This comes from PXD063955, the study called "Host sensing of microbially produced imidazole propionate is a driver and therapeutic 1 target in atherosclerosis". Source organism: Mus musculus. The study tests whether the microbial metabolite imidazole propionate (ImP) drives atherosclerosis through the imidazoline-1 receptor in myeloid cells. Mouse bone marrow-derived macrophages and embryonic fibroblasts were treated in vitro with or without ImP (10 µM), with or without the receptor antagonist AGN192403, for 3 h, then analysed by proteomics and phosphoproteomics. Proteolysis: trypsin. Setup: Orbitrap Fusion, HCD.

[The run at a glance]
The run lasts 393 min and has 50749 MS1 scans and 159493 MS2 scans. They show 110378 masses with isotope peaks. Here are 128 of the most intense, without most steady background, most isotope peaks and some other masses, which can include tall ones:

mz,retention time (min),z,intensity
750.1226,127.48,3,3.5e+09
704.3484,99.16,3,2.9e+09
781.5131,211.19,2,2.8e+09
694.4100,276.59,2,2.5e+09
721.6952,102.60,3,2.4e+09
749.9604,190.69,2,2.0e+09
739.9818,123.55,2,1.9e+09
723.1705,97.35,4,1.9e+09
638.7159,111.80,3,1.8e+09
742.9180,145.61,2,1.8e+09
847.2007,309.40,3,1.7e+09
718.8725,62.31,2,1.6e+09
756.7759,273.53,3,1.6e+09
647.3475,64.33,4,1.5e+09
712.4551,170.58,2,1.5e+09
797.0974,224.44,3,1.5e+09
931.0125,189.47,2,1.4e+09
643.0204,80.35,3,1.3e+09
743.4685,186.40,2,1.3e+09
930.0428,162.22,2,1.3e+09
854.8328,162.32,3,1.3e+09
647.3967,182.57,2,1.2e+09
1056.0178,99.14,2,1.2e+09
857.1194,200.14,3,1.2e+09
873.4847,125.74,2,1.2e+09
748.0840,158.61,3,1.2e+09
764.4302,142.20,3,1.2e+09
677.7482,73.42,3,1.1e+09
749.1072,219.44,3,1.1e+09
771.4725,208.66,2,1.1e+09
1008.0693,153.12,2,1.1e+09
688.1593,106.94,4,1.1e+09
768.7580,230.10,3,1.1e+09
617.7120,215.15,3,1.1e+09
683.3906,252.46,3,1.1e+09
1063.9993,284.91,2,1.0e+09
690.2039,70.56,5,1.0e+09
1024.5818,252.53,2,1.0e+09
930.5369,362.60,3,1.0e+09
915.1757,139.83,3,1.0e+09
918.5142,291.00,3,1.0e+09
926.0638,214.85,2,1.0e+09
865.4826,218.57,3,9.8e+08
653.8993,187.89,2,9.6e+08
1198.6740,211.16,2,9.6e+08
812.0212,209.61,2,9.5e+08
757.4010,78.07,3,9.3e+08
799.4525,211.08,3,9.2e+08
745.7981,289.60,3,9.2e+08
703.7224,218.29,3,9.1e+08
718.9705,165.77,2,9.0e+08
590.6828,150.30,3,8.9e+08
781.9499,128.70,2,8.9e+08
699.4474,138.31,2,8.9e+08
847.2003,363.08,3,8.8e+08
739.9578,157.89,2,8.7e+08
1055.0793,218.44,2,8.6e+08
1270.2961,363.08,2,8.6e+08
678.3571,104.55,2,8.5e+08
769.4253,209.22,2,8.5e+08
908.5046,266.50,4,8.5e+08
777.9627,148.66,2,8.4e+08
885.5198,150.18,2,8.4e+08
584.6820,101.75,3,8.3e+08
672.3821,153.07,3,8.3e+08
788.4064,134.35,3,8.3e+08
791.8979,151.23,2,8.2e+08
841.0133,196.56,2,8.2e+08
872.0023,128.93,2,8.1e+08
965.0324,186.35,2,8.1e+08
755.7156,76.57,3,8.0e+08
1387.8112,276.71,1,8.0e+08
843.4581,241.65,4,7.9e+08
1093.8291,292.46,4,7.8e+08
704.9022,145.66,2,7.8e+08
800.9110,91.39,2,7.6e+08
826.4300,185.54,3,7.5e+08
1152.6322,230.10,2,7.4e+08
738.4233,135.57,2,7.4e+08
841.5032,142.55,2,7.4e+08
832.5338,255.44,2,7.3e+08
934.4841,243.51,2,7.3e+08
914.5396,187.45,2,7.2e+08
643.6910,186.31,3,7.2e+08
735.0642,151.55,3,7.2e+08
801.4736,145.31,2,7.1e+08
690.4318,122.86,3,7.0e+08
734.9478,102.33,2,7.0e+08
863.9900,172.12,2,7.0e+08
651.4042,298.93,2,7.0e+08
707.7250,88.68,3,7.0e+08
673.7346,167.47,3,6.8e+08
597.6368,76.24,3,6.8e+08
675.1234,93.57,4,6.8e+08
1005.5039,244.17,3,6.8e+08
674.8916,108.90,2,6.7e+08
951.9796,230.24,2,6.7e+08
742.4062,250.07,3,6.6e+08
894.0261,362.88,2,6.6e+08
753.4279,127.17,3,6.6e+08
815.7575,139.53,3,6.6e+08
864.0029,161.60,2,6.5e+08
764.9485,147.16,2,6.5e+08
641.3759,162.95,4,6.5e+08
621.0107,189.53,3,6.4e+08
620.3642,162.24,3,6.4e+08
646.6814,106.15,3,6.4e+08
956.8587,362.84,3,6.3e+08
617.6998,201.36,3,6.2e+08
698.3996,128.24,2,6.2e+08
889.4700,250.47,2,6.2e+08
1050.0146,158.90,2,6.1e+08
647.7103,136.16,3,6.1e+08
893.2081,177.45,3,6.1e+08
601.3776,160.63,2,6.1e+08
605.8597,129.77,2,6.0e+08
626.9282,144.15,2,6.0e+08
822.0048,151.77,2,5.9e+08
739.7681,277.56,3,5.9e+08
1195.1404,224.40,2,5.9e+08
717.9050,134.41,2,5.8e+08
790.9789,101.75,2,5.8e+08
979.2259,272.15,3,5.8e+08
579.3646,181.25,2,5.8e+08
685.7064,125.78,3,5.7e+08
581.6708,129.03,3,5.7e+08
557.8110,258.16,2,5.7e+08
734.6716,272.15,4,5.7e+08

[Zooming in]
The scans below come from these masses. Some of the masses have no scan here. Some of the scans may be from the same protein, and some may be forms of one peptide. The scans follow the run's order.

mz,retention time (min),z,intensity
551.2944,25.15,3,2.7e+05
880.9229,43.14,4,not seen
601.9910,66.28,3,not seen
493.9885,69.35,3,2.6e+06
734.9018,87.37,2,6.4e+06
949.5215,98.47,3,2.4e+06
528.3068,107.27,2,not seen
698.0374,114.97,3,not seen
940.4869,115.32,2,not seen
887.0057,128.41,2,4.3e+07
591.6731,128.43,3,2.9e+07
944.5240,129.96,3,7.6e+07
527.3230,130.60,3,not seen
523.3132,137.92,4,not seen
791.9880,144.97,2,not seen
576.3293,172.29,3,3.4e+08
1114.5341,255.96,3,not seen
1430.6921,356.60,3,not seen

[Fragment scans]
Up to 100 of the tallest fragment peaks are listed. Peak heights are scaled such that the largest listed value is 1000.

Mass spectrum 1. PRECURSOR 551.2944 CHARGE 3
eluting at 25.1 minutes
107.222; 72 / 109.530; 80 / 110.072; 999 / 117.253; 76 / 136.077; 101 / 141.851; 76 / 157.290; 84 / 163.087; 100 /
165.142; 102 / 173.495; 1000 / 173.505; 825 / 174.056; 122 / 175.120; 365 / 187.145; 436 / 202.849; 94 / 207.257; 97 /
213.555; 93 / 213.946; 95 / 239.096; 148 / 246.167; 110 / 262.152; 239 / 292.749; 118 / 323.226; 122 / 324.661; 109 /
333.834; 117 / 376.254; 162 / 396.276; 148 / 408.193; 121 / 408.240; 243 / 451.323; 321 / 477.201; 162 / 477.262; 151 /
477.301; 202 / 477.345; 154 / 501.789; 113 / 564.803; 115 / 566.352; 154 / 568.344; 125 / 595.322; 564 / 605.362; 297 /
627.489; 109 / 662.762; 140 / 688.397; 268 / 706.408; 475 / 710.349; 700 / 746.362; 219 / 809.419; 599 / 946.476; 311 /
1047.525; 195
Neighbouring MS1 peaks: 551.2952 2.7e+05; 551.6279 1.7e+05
Peptide call: (+304.21)-ATQTHVDAVYSR
How sure: 0.99
Protein: HEAT repeat-containing protein 5B (Heatr5b, Q8C547)
Ions assigned:
| m/z | ion |
|---|---|
| 110.07 | imm(H) |
| 136.08 | imm(Y) |
| 175.12 | y1 |
| 262.15 | y2 |
| 376.25 | b1 |
| 408.19 | y3-NH3 |
| 477.30 | b2 |
| 564.80 | b8 2+ |
| 595.32 | y5 |
| 605.36 | b3 |
| 688.40 | b4-H2O |
| 706.41 | b4 |
| 710.35 | y6 |
| 809.42 | y7 |
| 946.48 | y8 |
| 1047.53 | y9 |

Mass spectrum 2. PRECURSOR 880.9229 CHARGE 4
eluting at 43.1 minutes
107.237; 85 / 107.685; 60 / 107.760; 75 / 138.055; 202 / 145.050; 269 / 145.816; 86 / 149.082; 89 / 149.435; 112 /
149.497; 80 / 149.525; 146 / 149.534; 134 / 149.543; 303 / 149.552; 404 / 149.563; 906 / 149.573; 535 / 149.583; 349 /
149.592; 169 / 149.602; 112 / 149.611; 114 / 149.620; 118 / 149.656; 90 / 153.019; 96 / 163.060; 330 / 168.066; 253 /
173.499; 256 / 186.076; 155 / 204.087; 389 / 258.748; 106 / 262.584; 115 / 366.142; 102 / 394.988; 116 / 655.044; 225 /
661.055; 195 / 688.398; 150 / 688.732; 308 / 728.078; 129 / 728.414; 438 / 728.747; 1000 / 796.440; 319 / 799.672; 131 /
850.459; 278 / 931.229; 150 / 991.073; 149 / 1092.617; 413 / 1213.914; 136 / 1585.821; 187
Peptide call: unidentified

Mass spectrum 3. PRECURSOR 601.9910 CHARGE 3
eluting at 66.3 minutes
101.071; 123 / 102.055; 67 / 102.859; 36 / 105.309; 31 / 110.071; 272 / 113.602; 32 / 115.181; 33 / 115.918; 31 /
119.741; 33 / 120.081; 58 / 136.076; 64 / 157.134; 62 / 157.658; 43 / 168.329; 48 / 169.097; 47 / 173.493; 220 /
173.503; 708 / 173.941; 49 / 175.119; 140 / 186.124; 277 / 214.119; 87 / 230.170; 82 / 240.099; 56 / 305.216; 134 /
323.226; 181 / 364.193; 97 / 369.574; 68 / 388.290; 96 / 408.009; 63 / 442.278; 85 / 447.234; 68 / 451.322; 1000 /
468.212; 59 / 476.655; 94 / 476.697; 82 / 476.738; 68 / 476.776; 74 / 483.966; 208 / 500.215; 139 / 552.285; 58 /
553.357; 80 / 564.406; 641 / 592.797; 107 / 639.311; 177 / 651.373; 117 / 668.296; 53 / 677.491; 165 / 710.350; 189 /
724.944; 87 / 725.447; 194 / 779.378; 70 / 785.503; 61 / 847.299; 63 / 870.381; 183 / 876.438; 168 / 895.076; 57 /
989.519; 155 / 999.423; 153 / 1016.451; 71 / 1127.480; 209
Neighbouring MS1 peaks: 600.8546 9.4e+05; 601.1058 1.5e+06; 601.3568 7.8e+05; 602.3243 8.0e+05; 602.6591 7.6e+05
Peptide call: TGTLHEAC(+57.02)EQLLK(+304.21)
How sure: 0.99
Protein: Conserved oligomeric Golgi complex subunit 3 (Cog3, E9QL65)
Ions assigned:
| m/z | ion |
|---|---|
| 101.07 | imm(Q) |
| 102.06 | imm(E) |
| 110.07 | imm(H) |
| 305.22 | intact tag |
| 451.32 | y1 |
| 500.22 | b9 2+ |
| 564.41 | y2 |
| 639.31 | b6 |
| 677.49 | y3 |
| 710.35 | b7 |
| 870.38 | b8 |
| 999.42 | b9 |
| 1127.48 | b10 |

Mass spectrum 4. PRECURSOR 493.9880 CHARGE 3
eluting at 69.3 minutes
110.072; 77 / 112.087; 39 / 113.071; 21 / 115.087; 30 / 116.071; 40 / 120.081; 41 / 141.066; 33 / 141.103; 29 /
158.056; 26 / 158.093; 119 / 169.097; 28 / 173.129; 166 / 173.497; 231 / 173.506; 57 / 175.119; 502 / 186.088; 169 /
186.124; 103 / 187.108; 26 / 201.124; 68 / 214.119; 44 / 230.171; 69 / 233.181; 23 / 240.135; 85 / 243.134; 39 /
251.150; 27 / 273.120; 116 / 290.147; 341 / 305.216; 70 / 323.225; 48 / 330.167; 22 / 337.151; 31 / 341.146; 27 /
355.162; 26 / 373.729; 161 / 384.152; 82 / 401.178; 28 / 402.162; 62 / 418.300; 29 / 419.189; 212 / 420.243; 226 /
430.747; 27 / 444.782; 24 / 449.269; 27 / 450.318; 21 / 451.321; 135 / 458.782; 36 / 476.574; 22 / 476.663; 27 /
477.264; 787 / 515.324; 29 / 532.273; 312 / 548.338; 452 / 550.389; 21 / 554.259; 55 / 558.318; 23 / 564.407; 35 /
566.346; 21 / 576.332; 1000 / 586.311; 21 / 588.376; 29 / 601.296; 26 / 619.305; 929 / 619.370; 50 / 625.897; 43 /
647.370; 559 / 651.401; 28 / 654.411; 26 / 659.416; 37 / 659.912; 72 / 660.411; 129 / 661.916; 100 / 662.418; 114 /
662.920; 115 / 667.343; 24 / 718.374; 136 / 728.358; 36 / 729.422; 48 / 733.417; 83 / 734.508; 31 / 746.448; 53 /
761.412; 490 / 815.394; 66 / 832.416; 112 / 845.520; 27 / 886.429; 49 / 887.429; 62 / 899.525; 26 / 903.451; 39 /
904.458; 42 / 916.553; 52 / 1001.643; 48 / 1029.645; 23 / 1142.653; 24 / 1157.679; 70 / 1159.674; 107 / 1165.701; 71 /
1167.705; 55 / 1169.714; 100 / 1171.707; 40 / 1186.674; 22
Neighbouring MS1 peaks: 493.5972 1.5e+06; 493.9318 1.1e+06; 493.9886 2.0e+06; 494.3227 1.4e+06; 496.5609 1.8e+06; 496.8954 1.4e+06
Peptide call: no reliable match

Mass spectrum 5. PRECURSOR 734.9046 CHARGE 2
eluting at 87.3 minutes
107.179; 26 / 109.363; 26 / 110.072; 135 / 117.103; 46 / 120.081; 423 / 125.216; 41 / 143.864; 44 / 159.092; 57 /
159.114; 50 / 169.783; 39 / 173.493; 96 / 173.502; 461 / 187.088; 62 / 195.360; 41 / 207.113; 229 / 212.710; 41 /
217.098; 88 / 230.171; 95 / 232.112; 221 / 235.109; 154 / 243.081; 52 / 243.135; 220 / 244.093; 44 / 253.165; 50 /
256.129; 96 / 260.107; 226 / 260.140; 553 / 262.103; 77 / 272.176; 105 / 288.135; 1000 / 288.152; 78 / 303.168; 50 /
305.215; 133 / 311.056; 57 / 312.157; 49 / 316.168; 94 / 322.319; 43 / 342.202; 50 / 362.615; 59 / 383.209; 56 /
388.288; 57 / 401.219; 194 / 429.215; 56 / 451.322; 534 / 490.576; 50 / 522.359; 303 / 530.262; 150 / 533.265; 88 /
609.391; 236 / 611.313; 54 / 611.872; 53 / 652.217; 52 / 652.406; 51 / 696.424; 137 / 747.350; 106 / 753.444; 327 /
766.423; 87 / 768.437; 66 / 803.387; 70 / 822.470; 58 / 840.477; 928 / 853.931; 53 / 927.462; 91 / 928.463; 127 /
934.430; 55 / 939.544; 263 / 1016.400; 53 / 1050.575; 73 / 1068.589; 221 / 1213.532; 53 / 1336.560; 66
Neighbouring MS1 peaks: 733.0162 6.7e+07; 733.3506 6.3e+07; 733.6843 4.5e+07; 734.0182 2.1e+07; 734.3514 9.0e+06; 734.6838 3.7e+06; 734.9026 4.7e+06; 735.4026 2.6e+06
Peptide call: TWIEVSGSSAK(+304.21)
How sure: 0.99
Protein: Protein transport protein Sec61 subunit alpha isoform 1 (Sec61a1, P61620) (or a close relative)
Ions assigned:
| m/z | ion |
|---|---|
| 159.09 | imm(W) |
| 243.14 | internal IE |
| 260.14 | a2 |
| 288.14 | b2 |
| 305.22 | intact tag |
| 342.20 | internal IEV |
| 383.21 | b3-H2O |
| 401.22 | b3 |
| 429.22 | internal WIE |
| 451.32 | y1 |
| 522.36 | y2 |
| 530.26 | b4 |
| 609.39 | y3 |
| 696.42 | y4 |
| 753.44 | y5 |
| 822.47 | y6-H2O |
| 840.48 | y6 |
| 939.54 | y7 |
| 1050.58 | y8-H2O |
| 1068.59 | y8 |

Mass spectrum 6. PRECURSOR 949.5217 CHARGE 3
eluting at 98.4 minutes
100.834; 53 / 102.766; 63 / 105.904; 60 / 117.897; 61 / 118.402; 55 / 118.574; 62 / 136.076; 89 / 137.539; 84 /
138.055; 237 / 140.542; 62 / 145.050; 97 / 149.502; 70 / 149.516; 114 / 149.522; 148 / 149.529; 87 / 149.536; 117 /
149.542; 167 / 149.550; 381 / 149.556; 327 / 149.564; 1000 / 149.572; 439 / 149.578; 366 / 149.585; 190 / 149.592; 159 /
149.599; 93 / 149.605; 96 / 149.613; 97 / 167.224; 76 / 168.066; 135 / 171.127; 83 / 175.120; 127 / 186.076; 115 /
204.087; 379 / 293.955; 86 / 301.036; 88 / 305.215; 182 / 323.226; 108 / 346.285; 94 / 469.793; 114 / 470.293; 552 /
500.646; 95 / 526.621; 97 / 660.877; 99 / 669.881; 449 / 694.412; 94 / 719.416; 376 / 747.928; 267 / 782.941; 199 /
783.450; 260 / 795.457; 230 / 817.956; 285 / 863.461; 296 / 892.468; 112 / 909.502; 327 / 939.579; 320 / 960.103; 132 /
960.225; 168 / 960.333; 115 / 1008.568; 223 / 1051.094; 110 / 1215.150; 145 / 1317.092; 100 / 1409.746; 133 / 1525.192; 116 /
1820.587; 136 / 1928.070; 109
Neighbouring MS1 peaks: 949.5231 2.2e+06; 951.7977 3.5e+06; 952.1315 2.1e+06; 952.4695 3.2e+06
Peptide call: (+304.21)-SK(+304.21)DPSSQVGAC(+57.02)IVNTENK(+304.21)
How sure: 0.99
Protein: Deoxycytidylate deaminase (Dctd, Q8K2D6)
Ions assigned:
| m/z | ion |
|---|---|
| 305.22 | intact tag |
| 470.29 | b3 2+ |
| 660.88 | b7-H2O 2+ |
| 669.88 | b7 2+ |
| 694.41 | y3 |
| 719.42 | b8 2+ |
| 747.93 | b9 2+ |
| 783.45 | b10 2+ |
| 795.46 | y4 |
| 863.46 | b11 2+ |
| 892.47 | y5-NH3 |
| 909.50 | y5 |
| 939.58 | b3 |
| 1008.57 | y6 |
| 1409.75 | y10 |

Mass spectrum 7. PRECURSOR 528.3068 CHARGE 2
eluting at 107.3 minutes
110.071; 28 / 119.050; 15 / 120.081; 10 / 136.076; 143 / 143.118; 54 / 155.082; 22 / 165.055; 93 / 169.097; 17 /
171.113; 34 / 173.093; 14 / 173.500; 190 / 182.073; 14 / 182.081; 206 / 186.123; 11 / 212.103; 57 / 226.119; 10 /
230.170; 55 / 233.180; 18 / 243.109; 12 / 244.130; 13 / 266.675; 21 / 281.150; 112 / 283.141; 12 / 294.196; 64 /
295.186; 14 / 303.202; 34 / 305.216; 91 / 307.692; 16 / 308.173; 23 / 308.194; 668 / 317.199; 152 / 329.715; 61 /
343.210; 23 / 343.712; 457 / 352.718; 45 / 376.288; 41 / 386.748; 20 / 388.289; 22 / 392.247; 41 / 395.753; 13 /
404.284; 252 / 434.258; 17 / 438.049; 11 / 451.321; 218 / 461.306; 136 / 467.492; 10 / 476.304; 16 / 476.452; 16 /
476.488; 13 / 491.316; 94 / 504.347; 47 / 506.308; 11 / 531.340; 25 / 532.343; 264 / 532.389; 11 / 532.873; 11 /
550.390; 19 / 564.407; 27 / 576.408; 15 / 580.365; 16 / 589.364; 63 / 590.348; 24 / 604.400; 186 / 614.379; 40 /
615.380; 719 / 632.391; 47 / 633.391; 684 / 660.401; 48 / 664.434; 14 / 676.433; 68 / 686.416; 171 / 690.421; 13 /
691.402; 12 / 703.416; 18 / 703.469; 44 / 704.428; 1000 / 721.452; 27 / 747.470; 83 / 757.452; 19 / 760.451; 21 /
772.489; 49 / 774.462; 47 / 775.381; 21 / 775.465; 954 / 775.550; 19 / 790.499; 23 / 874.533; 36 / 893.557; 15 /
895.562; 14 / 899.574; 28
Peptide call: (+304.21)-VGATAAVY
How sure: 0.99
Protein: Histone H2A.Z (H2az1, P0C0S6) (or a close relative)
Ions assigned:
| m/z | ion |
|---|---|
| 136.08 | imm(Y) |
| 143.12 | internal AV-CO |
| 155.08 | internal AT-H2O |
| 171.11 | internal AV |
| 173.09 | internal AT |
| 182.08 | y1 |
| 226.12 | internal ATA-H2O |
| 244.13 | internal ATA |
| 281.15 | y2 |
| 305.22 | intact tag |
| 376.29 | a1 |
| 404.28 | b1 |
| 461.31 | b2 |
| 504.35 | a3 |
| 532.34 | b3 |
| 615.38 | b4-H2O |
| 633.39 | b4 |
| 676.43 | a5 |
| 686.42 | b5-H2O |
| 704.43 | b5 |
| 747.47 | a6 |
| 757.45 | b6-H2O |
| 775.47 | b6 |
| 874.53 | b7 |

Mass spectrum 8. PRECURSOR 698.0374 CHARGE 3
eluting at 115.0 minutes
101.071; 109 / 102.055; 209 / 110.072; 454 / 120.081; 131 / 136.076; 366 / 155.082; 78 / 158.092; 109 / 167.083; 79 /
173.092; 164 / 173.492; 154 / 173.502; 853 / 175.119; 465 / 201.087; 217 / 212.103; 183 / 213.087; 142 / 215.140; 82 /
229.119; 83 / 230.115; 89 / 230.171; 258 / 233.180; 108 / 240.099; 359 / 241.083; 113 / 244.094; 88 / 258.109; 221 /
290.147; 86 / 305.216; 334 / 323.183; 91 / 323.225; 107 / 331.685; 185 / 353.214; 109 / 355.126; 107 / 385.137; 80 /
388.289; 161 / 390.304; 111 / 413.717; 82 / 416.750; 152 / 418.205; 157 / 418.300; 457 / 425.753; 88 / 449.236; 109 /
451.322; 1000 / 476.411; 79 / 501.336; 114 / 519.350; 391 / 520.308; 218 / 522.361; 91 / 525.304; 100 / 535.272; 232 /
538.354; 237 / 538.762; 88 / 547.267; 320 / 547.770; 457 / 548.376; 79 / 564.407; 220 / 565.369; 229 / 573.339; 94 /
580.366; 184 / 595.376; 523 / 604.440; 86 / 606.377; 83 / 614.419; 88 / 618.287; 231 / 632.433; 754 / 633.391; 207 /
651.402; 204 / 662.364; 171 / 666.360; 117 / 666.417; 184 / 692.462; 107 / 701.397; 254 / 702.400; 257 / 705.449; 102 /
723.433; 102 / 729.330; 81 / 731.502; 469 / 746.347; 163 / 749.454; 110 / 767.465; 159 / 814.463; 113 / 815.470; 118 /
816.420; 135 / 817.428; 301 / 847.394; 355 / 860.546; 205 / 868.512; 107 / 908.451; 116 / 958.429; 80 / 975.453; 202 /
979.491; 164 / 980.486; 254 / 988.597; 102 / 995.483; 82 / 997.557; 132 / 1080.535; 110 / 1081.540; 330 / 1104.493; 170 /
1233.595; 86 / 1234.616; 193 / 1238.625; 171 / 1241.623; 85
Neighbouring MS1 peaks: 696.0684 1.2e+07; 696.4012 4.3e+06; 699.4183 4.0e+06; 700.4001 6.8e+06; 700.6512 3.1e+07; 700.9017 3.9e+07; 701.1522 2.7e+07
Peptide call: (+304.21)-LTLVEQEQTQAEQDR
How sure: 0.90
Protein: Kinesin-like protein KIF20B (Kif20b, Q80WE4)
Ions assigned:
| m/z | ion |
|---|---|
| 101.07 | imm(Q) |
| 102.06 | imm(E) |
| 158.09 | y1-NH3 |
| 175.12 | y1 |
| 290.15 | y2 |
| 305.22 | intact tag |
| 390.30 | a1 |
| 418.21 | y3 |
| 418.30 | b1 |
| 501.34 | b2-H2O |
| 519.35 | b2 |
| 604.44 | a3 |
| 614.42 | b3-H2O |
| 618.29 | y5 |
| 632.43 | b3 |
| 731.50 | b4 |
| 746.35 | y6 |
| 847.39 | y7 |
| 860.55 | b5 |
| 958.43 | y8-NH3 |
| 975.45 | y8 |
| 988.60 | b6 |
| 1104.49 | y9 |

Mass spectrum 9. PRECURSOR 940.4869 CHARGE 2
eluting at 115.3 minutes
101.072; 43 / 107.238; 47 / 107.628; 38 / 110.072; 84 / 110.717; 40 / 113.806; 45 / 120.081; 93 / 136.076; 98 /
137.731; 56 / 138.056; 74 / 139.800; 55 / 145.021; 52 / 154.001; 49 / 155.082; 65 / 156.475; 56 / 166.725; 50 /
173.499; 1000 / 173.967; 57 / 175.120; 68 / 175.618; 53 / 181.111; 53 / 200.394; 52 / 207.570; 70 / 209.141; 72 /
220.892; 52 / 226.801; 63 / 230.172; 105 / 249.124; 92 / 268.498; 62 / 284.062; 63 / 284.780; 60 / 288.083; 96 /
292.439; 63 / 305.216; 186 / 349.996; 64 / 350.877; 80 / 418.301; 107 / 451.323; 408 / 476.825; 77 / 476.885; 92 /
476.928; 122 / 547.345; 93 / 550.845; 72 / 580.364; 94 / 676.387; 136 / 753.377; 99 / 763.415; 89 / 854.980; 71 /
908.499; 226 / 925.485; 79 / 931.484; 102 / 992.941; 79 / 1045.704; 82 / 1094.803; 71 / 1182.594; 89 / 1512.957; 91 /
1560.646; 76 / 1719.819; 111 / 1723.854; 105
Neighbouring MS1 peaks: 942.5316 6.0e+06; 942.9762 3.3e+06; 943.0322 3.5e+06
Peptide call: (+304.21)-IEESFETC(+57.02)EK(+304.21)
How sure: 0.99
Protein: Tyrosine-protein kinase Fer (Fer, P70451)
Ions assigned:
| m/z | ion |
|---|---|
| 120.08 | imm(F) |
| 305.22 | intact tag |
| 418.30 | b1 |
| 451.32 | y1 |
| 547.35 | b2 |
| 580.36 | y2 |
| 676.39 | b3 |
| 763.42 | b4 |
| 931.48 | precursor-H2O 2+ |

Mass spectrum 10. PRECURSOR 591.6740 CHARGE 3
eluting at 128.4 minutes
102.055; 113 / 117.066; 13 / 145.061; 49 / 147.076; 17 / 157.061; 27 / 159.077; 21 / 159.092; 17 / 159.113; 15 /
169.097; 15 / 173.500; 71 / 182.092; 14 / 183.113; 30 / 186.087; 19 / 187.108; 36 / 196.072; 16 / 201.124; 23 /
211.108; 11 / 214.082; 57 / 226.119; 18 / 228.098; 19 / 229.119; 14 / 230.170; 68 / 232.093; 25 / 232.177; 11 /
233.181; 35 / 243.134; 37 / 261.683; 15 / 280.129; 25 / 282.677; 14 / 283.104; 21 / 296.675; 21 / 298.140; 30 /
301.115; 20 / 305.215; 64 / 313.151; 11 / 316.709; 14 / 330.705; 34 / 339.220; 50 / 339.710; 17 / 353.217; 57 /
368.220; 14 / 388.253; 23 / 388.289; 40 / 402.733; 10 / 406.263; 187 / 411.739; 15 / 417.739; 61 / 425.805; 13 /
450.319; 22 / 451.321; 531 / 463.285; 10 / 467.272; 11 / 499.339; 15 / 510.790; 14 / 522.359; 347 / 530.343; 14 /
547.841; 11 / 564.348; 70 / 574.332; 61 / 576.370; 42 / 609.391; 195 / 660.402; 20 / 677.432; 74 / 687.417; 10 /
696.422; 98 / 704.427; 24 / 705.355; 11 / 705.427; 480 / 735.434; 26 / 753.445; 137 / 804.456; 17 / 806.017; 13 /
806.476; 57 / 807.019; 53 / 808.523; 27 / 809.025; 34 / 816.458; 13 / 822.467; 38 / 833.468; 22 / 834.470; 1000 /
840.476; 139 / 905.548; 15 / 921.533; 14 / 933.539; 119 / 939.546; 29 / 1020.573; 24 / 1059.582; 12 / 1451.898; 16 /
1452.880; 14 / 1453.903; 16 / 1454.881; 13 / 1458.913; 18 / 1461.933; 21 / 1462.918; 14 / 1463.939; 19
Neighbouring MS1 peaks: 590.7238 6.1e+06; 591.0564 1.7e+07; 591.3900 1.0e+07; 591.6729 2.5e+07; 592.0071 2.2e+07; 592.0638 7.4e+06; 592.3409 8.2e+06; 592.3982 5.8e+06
Against scan 5, this peptide measures about 304.21 Da heavier. The peaks in common include scan 5's y1, y2, y3, y4, y5, y6 and y7. Moved by the same mass: that scan's b3 to 705.43, b4 to 834.47.
Peptide call: (+304.21)-TWIEVSGSSAK(+304.21)
How sure: 0.99
Protein: Protein transport protein Sec61 subunit alpha isoform 1 (Sec61a1, P61620) (or a close relative)
Ions assigned:
| m/z | ion |
|---|---|
| 102.06 | imm(E) |
| 117.07 | internal SG-CO |
| 145.06 | internal SG |
| 159.08 | internal SA |
| 159.09 | imm(W) |
| 159.11 | internal VS-CO |
| 169.10 | internal VS-H2O |
| 187.11 | internal VS |
| 201.12 | internal EV-CO |
| 211.11 | internal EV-H2O |
| 214.08 | internal SGS-H2O |
| 229.12 | internal EV |
| 232.09 | internal SGS |
| 243.13 | internal IE |
| 261.68 | y2 2+ |
| 305.22 | intact tag |
| 339.71 | y4-H2O 2+ |
| 368.22 | y5-H2O 2+ |
| 406.26 | b1 |
| 411.74 | y6-H2O 2+ |
| 451.32 | y1 |
| 522.36 | y2 |
| 564.35 | a2 |
| 574.33 | b2-H2O |
| 609.39 | y3 |
| 677.43 | a3 |
| 687.42 | b3-H2O |
| 696.42 | y4 |
| 705.43 | b3 |
| 735.43 | y5-H2O |
| 753.45 | y5 |
| 806.48 | a4 |
| 816.46 | b4-H2O |
| 822.47 | y6-H2O |
| 834.47 | b4 |
| 840.48 | y6 |
| 905.55 | a5 |
| 921.53 | y7-H2O |
| 933.54 | b5 |
| 939.55 | y7 |
| 1020.57 | b6 |
| 1059.58 | b7-H2O |

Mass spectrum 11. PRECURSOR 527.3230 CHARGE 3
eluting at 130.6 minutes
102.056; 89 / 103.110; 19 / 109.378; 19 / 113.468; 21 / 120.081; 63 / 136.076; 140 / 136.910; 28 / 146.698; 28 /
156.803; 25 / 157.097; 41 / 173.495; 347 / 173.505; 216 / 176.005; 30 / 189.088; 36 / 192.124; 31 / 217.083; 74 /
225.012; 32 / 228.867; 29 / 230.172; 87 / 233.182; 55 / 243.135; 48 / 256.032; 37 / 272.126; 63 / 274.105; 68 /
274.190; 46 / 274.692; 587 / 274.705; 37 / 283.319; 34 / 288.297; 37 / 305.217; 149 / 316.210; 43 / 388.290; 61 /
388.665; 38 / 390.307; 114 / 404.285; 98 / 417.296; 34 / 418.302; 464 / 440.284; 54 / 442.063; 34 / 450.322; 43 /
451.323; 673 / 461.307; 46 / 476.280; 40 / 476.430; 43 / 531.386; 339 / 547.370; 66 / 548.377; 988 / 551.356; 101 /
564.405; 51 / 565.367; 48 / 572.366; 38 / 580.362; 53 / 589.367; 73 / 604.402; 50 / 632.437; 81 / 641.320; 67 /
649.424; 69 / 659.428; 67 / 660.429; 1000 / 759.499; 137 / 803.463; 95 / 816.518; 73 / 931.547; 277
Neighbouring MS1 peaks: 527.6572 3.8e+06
Peptide call: (+304.21)-IIEVGDTPK(+304.21)
How sure: 0.99
Protein: Protein transport protein Sec61 subunit alpha isoform 1 (Sec61a1, P61620) (or a close relative)
Ions assigned:
| m/z | ion |
|---|---|
| 102.06 | imm(E) |
| 157.10 | internal VG |
| 189.09 | internal DT-CO |
| 217.08 | internal DT |
| 243.14 | internal IE |
| 272.13 | internal VGD |
| 274.11 | internal GDT |
| 274.69 | y2 2+ |
| 305.22 | intact tag |
| 316.21 | y3-H2O 2+ |
| 390.31 | a1 |
| 418.30 | b1 |
| 451.32 | y1 |
| 531.39 | b2 |
| 548.38 | y2 |
| 632.44 | a3 |
| 649.42 | y3 |
| 660.43 | b3 |
| 759.50 | b4 |
| 803.46 | y5-H2O |
| 816.52 | b5 |
| 931.55 | b6 |

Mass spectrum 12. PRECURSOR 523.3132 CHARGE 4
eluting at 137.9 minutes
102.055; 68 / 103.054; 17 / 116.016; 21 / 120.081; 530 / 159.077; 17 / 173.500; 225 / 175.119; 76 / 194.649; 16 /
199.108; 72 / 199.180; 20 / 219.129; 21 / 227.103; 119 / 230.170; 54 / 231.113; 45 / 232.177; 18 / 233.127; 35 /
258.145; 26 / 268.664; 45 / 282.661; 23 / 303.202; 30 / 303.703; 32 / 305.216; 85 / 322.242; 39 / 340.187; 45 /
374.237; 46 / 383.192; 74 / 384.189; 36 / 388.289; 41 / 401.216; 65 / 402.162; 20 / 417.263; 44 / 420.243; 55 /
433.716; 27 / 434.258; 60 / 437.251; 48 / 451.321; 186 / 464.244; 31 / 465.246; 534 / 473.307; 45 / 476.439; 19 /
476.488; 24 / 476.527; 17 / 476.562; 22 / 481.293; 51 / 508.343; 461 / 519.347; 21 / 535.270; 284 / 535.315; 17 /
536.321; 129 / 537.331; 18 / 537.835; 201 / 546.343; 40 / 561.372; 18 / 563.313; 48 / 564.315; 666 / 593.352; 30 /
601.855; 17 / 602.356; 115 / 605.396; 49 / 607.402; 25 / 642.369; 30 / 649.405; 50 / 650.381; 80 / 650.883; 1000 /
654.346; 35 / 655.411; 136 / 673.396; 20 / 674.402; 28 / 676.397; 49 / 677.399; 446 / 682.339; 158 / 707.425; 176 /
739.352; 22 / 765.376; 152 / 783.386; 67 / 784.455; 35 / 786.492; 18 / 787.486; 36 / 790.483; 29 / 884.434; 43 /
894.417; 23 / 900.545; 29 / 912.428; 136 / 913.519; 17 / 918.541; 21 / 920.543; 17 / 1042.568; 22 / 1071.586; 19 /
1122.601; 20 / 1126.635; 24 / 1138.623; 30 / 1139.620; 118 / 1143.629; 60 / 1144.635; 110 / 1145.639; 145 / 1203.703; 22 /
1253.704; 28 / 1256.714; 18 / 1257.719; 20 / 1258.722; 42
Peptide call: (+304.21)-C(+57.02)VILPEIQK(+304.21)PER
How sure: 0.99
Protein: Protein transport protein Sec61 subunit alpha isoform 1 (Sec61a1, P61620)
Ions assigned:
| m/z | ion |
|---|---|
| 102.06 | imm(E) |
| 175.12 | y1 |
| 199.11 | internal PE-CO |
| 227.10 | internal PE |
| 305.22 | intact tag |
| 340.19 | internal LPE |
| 384.19 | y3-NH3 |
| 401.22 | y3 |
| 417.26 | y4 2+ |
| 434.26 | y8 3+ |
| 437.25 | a1 |
| 465.25 | b1 |
| 481.29 | y5 2+ |
| 536.32 | a2 |
| 537.84 | y6 2+ |
| 561.37 | internal QK(+304.21) |
| 564.32 | b2 |
| 593.35 | y7-H2O 2+ |
| 602.36 | y7 2+ |
| 642.37 | y8-NH3 2+ |
| 649.41 | a3 |
| 650.88 | y8 2+ |
| 677.40 | b3 |
| 707.43 | y9 2+ |
| 790.48 | b4 |
| 900.55 | internal PEIQK(+304.21) |
| 1203.70 | y7 |
| 1257.72 | b8 |

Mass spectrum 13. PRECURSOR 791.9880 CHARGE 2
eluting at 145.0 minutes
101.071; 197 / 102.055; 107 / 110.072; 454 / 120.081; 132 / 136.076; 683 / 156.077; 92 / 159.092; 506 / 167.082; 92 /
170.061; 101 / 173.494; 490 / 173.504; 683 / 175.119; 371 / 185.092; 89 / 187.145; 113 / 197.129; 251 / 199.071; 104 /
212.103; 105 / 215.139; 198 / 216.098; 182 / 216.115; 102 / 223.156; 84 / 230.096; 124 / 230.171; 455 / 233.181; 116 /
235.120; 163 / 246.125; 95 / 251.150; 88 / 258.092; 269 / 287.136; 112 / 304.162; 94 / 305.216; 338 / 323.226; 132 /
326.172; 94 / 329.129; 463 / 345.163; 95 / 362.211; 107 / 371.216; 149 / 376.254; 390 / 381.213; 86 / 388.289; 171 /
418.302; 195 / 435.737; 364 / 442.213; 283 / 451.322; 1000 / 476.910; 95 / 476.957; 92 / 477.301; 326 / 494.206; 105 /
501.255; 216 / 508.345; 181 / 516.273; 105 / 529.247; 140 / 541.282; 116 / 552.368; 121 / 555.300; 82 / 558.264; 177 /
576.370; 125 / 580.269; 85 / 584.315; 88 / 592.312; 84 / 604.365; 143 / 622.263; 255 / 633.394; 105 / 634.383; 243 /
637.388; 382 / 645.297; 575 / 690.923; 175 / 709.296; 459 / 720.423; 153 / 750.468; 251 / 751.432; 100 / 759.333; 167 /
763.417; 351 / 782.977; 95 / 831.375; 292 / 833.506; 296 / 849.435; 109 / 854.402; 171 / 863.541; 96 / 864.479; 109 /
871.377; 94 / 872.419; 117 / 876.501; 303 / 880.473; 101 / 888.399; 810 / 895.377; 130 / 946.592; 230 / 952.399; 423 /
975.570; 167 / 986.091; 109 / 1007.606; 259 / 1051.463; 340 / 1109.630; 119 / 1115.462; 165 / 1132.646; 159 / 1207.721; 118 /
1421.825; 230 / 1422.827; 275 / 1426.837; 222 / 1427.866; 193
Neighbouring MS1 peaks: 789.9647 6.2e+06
Peptide call: (+304.21)-ATVGSLLGEK(+304.21)
How sure: 0.99
Protein: HEAT repeat-containing protein 5B (Heatr5b, Q8C547)
Ions assigned:
| m/z | ion |
|---|---|
| 102.06 | imm(E) |
| 305.22 | intact tag |
| 376.25 | b1 |
| 451.32 | y1 |
| 477.30 | b2 |
| 576.37 | b3 |
| 604.37 | y9 2+ |
| 633.39 | b4 |
| 637.39 | y3 |
| 720.42 | b5 |
| 750.47 | y4 |
| 782.98 | precursor-H2O 2+ |
| 833.51 | b6 |
| 946.59 | b7 |
| 1007.61 | y7 |
| 1132.65 | b9 |
| 1207.72 | y9 |

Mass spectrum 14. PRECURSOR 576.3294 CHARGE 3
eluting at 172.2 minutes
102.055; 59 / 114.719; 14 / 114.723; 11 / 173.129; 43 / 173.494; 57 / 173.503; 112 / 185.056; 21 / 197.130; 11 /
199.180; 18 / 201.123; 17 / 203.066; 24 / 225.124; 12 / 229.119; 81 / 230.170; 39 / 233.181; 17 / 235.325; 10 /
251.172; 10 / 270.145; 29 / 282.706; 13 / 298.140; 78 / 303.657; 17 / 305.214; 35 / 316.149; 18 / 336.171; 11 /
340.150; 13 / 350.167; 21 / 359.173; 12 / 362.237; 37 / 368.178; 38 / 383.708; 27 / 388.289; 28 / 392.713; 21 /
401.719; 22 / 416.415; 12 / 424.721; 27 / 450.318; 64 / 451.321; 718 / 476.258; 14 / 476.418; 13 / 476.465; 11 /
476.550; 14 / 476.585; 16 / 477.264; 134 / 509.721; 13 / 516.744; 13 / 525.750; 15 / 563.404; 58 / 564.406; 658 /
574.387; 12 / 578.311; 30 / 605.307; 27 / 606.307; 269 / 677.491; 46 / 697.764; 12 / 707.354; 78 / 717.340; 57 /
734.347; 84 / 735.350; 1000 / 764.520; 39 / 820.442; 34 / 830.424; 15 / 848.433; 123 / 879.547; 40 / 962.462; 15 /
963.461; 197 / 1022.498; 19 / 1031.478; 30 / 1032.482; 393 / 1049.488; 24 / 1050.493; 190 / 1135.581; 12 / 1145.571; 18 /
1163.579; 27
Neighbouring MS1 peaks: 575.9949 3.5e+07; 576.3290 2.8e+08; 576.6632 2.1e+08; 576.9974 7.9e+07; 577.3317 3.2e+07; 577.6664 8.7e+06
Peptide call: (+304.21)-GDEELDSLIK(+304.21)
How sure: 0.99
Protein: Histone H2A.Z (H2az1, P0C0S6) (or a close relative)
Ions assigned:
| m/z | ion |
|---|---|
| 102.06 | imm(E) |
| 173.13 | internal SL-CO |
| 185.06 | internal DS-H2O |
| 201.12 | internal SL |
| 203.07 | internal DS |
| 229.12 | internal LD |
| 282.71 | y2 2+ |
| 298.14 | internal LDS-H2O |
| 305.21 | intact tag |
| 316.15 | internal LDS |
| 362.24 | b1 |
| 451.32 | y1 |
| 477.26 | b2 |
| 564.41 | y2 |
| 578.31 | a3 |
| 606.31 | b3 |
| 677.49 | y3 |
| 707.35 | a4 |
| 717.34 | b4-H2O |
| 735.35 | b4 |
| 764.52 | y4 |
| 820.44 | a5 |
| 830.42 | b5-H2O |
| 848.43 | b5 |
| 879.55 | y5 |
| 963.46 | b6 |
| 1022.50 | a7 |
| 1032.48 | b7-H2O |
| 1050.49 | b7 |
| 1135.58 | a8 |
| 1145.57 | b8-H2O |
| 1163.58 | b8 |

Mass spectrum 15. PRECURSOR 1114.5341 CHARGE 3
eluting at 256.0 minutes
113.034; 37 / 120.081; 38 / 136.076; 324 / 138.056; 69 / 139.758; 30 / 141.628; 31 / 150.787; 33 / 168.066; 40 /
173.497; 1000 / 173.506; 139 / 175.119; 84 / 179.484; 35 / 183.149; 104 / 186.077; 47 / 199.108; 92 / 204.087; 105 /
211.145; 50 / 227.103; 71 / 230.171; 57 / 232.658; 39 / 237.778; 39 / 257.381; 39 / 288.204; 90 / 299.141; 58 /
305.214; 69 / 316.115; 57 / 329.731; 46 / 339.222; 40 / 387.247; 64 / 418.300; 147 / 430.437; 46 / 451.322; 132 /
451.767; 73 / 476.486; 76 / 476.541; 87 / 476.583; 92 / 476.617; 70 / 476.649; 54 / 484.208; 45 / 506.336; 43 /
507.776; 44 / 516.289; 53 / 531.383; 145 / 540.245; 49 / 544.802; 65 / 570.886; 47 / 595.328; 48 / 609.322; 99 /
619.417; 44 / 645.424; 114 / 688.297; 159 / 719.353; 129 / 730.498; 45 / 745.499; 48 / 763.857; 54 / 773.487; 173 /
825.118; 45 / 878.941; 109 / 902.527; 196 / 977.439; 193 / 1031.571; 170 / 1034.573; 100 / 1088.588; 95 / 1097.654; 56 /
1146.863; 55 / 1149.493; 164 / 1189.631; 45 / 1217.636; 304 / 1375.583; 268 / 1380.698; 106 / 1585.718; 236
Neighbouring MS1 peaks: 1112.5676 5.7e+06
Peptide call: (+304.21)-LLNQEEGEYYNVPIPEGDEEGNMELR
How sure: 0.99
Protein: Protein kinase C (Prkca, Q4VA93)
Ions assigned:
| m/z | ion |
|---|---|
| 136.08 | imm(Y) |
| 175.12 | y1 |
| 183.15 | internal PI-CO |
| 199.11 | internal PE-CO |
| 211.15 | internal PI |
| 227.10 | internal PE |
| 288.20 | y2 |
| 305.21 | intact tag |
| 316.12 | internal EEG |
| 418.30 | b1 |
| 531.38 | b2 |
| 540.25 | internal YYNV |
| 645.42 | b3 |
| 688.30 | y12 2+ |
| 719.35 | y6 |
| 773.49 | b4 |
| 902.53 | b5 |
| 977.44 | y8 |
| 1031.57 | b6 |
| 1088.59 | b7 |
| 1149.49 | y10 |
| 1217.64 | b8 |
| 1375.58 | y12 |
| 1380.70 | b9 |
| 1585.72 | y14 |

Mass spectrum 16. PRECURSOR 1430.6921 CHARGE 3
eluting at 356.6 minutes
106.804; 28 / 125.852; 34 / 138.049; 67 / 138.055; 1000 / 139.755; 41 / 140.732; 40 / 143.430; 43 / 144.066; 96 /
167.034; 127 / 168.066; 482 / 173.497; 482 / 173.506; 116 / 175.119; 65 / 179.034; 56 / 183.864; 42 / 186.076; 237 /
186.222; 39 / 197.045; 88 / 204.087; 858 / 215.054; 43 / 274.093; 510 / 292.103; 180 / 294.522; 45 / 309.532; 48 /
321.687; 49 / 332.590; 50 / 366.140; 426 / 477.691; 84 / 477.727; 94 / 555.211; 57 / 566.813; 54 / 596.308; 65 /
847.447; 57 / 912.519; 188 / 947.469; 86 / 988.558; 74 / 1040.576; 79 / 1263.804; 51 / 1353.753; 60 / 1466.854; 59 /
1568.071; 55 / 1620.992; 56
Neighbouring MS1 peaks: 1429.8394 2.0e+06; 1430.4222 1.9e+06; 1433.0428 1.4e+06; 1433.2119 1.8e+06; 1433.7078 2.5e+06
Peptide call: (+304.21)-AMNNPDDDDDDYGTIDELPPDSLITLVQPELPTLSR as its M+1 isotope
How sure: 0.60
Protein: HEAT repeat-containing protein 5B (Heatr5b, Q8C547), if the peptide is right
Ions assigned:
| m/z | ion |
|---|---|
| 175.12 | y1 |
| 912.52 | y8 |
| 947.47 | b6 |
| 988.56 | y18 2+ |
| 1040.58 | y9 |
| 1466.85 | y13 |

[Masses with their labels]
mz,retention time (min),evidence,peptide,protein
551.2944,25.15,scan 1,(+304.21)-ATQTHVDAVYSR,Heatr5b
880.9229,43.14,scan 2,unknown,-
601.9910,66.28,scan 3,TGTLHEAC(+57.02)EQLLK(+304.21),Cog3
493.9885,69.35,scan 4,unknown,-
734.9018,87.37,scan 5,TWIEVSGSSAK(+304.21),Sec61a1 (or a close relative)
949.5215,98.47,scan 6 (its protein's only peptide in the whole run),(+304.21)-SK(+304.21)DPSSQVGAC(+57.02)IVNTENK(+304.21),Dctd (rests on one peptide)
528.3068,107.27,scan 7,(+304.21)-VGATAAVY,H2az1 (or a close relative)
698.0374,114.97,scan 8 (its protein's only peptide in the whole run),(+304.21)-LTLVEQEQTQAEQDR,Kif20b (rests on one peptide)
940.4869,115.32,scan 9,(+304.21)-IEESFETC(+57.02)EK(+304.21),Fer
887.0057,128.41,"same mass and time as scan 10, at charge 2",(+304.21)-TWIEVSGSSAK(+304.21),Sec61a1 (or a close relative)
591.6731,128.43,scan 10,(+304.21)-TWIEVSGSSAK(+304.21),Sec61a1 (or a close relative)
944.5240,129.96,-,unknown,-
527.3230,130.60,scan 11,(+304.21)-IIEVGDTPK(+304.21),Sec61a1 (or a close relative)
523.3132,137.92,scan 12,(+304.21)-C(+57.02)VILPEIQK(+304.21)PER,Sec61a1
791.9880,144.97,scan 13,(+304.21)-ATVGSLLGEK(+304.21),Heatr5b
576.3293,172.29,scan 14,(+304.21)-GDEELDSLIK(+304.21),H2az1 (or a close relative)
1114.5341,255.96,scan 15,(+304.21)-LLNQEEGEYYNVPIPEGDEEGNMELR,Prkca
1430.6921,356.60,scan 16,(+304.21)-AMNNPDDDDDDYGTIDELPPDSLITLVQPELPTLSR as its M+1 isotope (uncertain),"Heatr5b, if the peptide is right"

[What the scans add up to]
- Scans 1 and 13: 2 peptides of HEAT repeat-containing protein 5B (Heatr5b, Q8C547). These scans cover residues 343-354 and 363-372 of its 2070 residues. Scan 16 may belong here too.
- Scans 5, 10, 11 and 12: 3 peptides of Protein transport protein Sec61 subunit alpha isoform 1 (Sec61a1, P61620). These scans cover residues 13-24, 99-107 and 378-388 of its 476 residues. 2 of the peptides could also come from a close relative.
- Scans 7 and 14: 2 peptides of Histone H2A.Z (H2az1, P0C0S6). These scans cover residues 47-54 and 93-102 of its 128 residues. Each could also come from a close relative.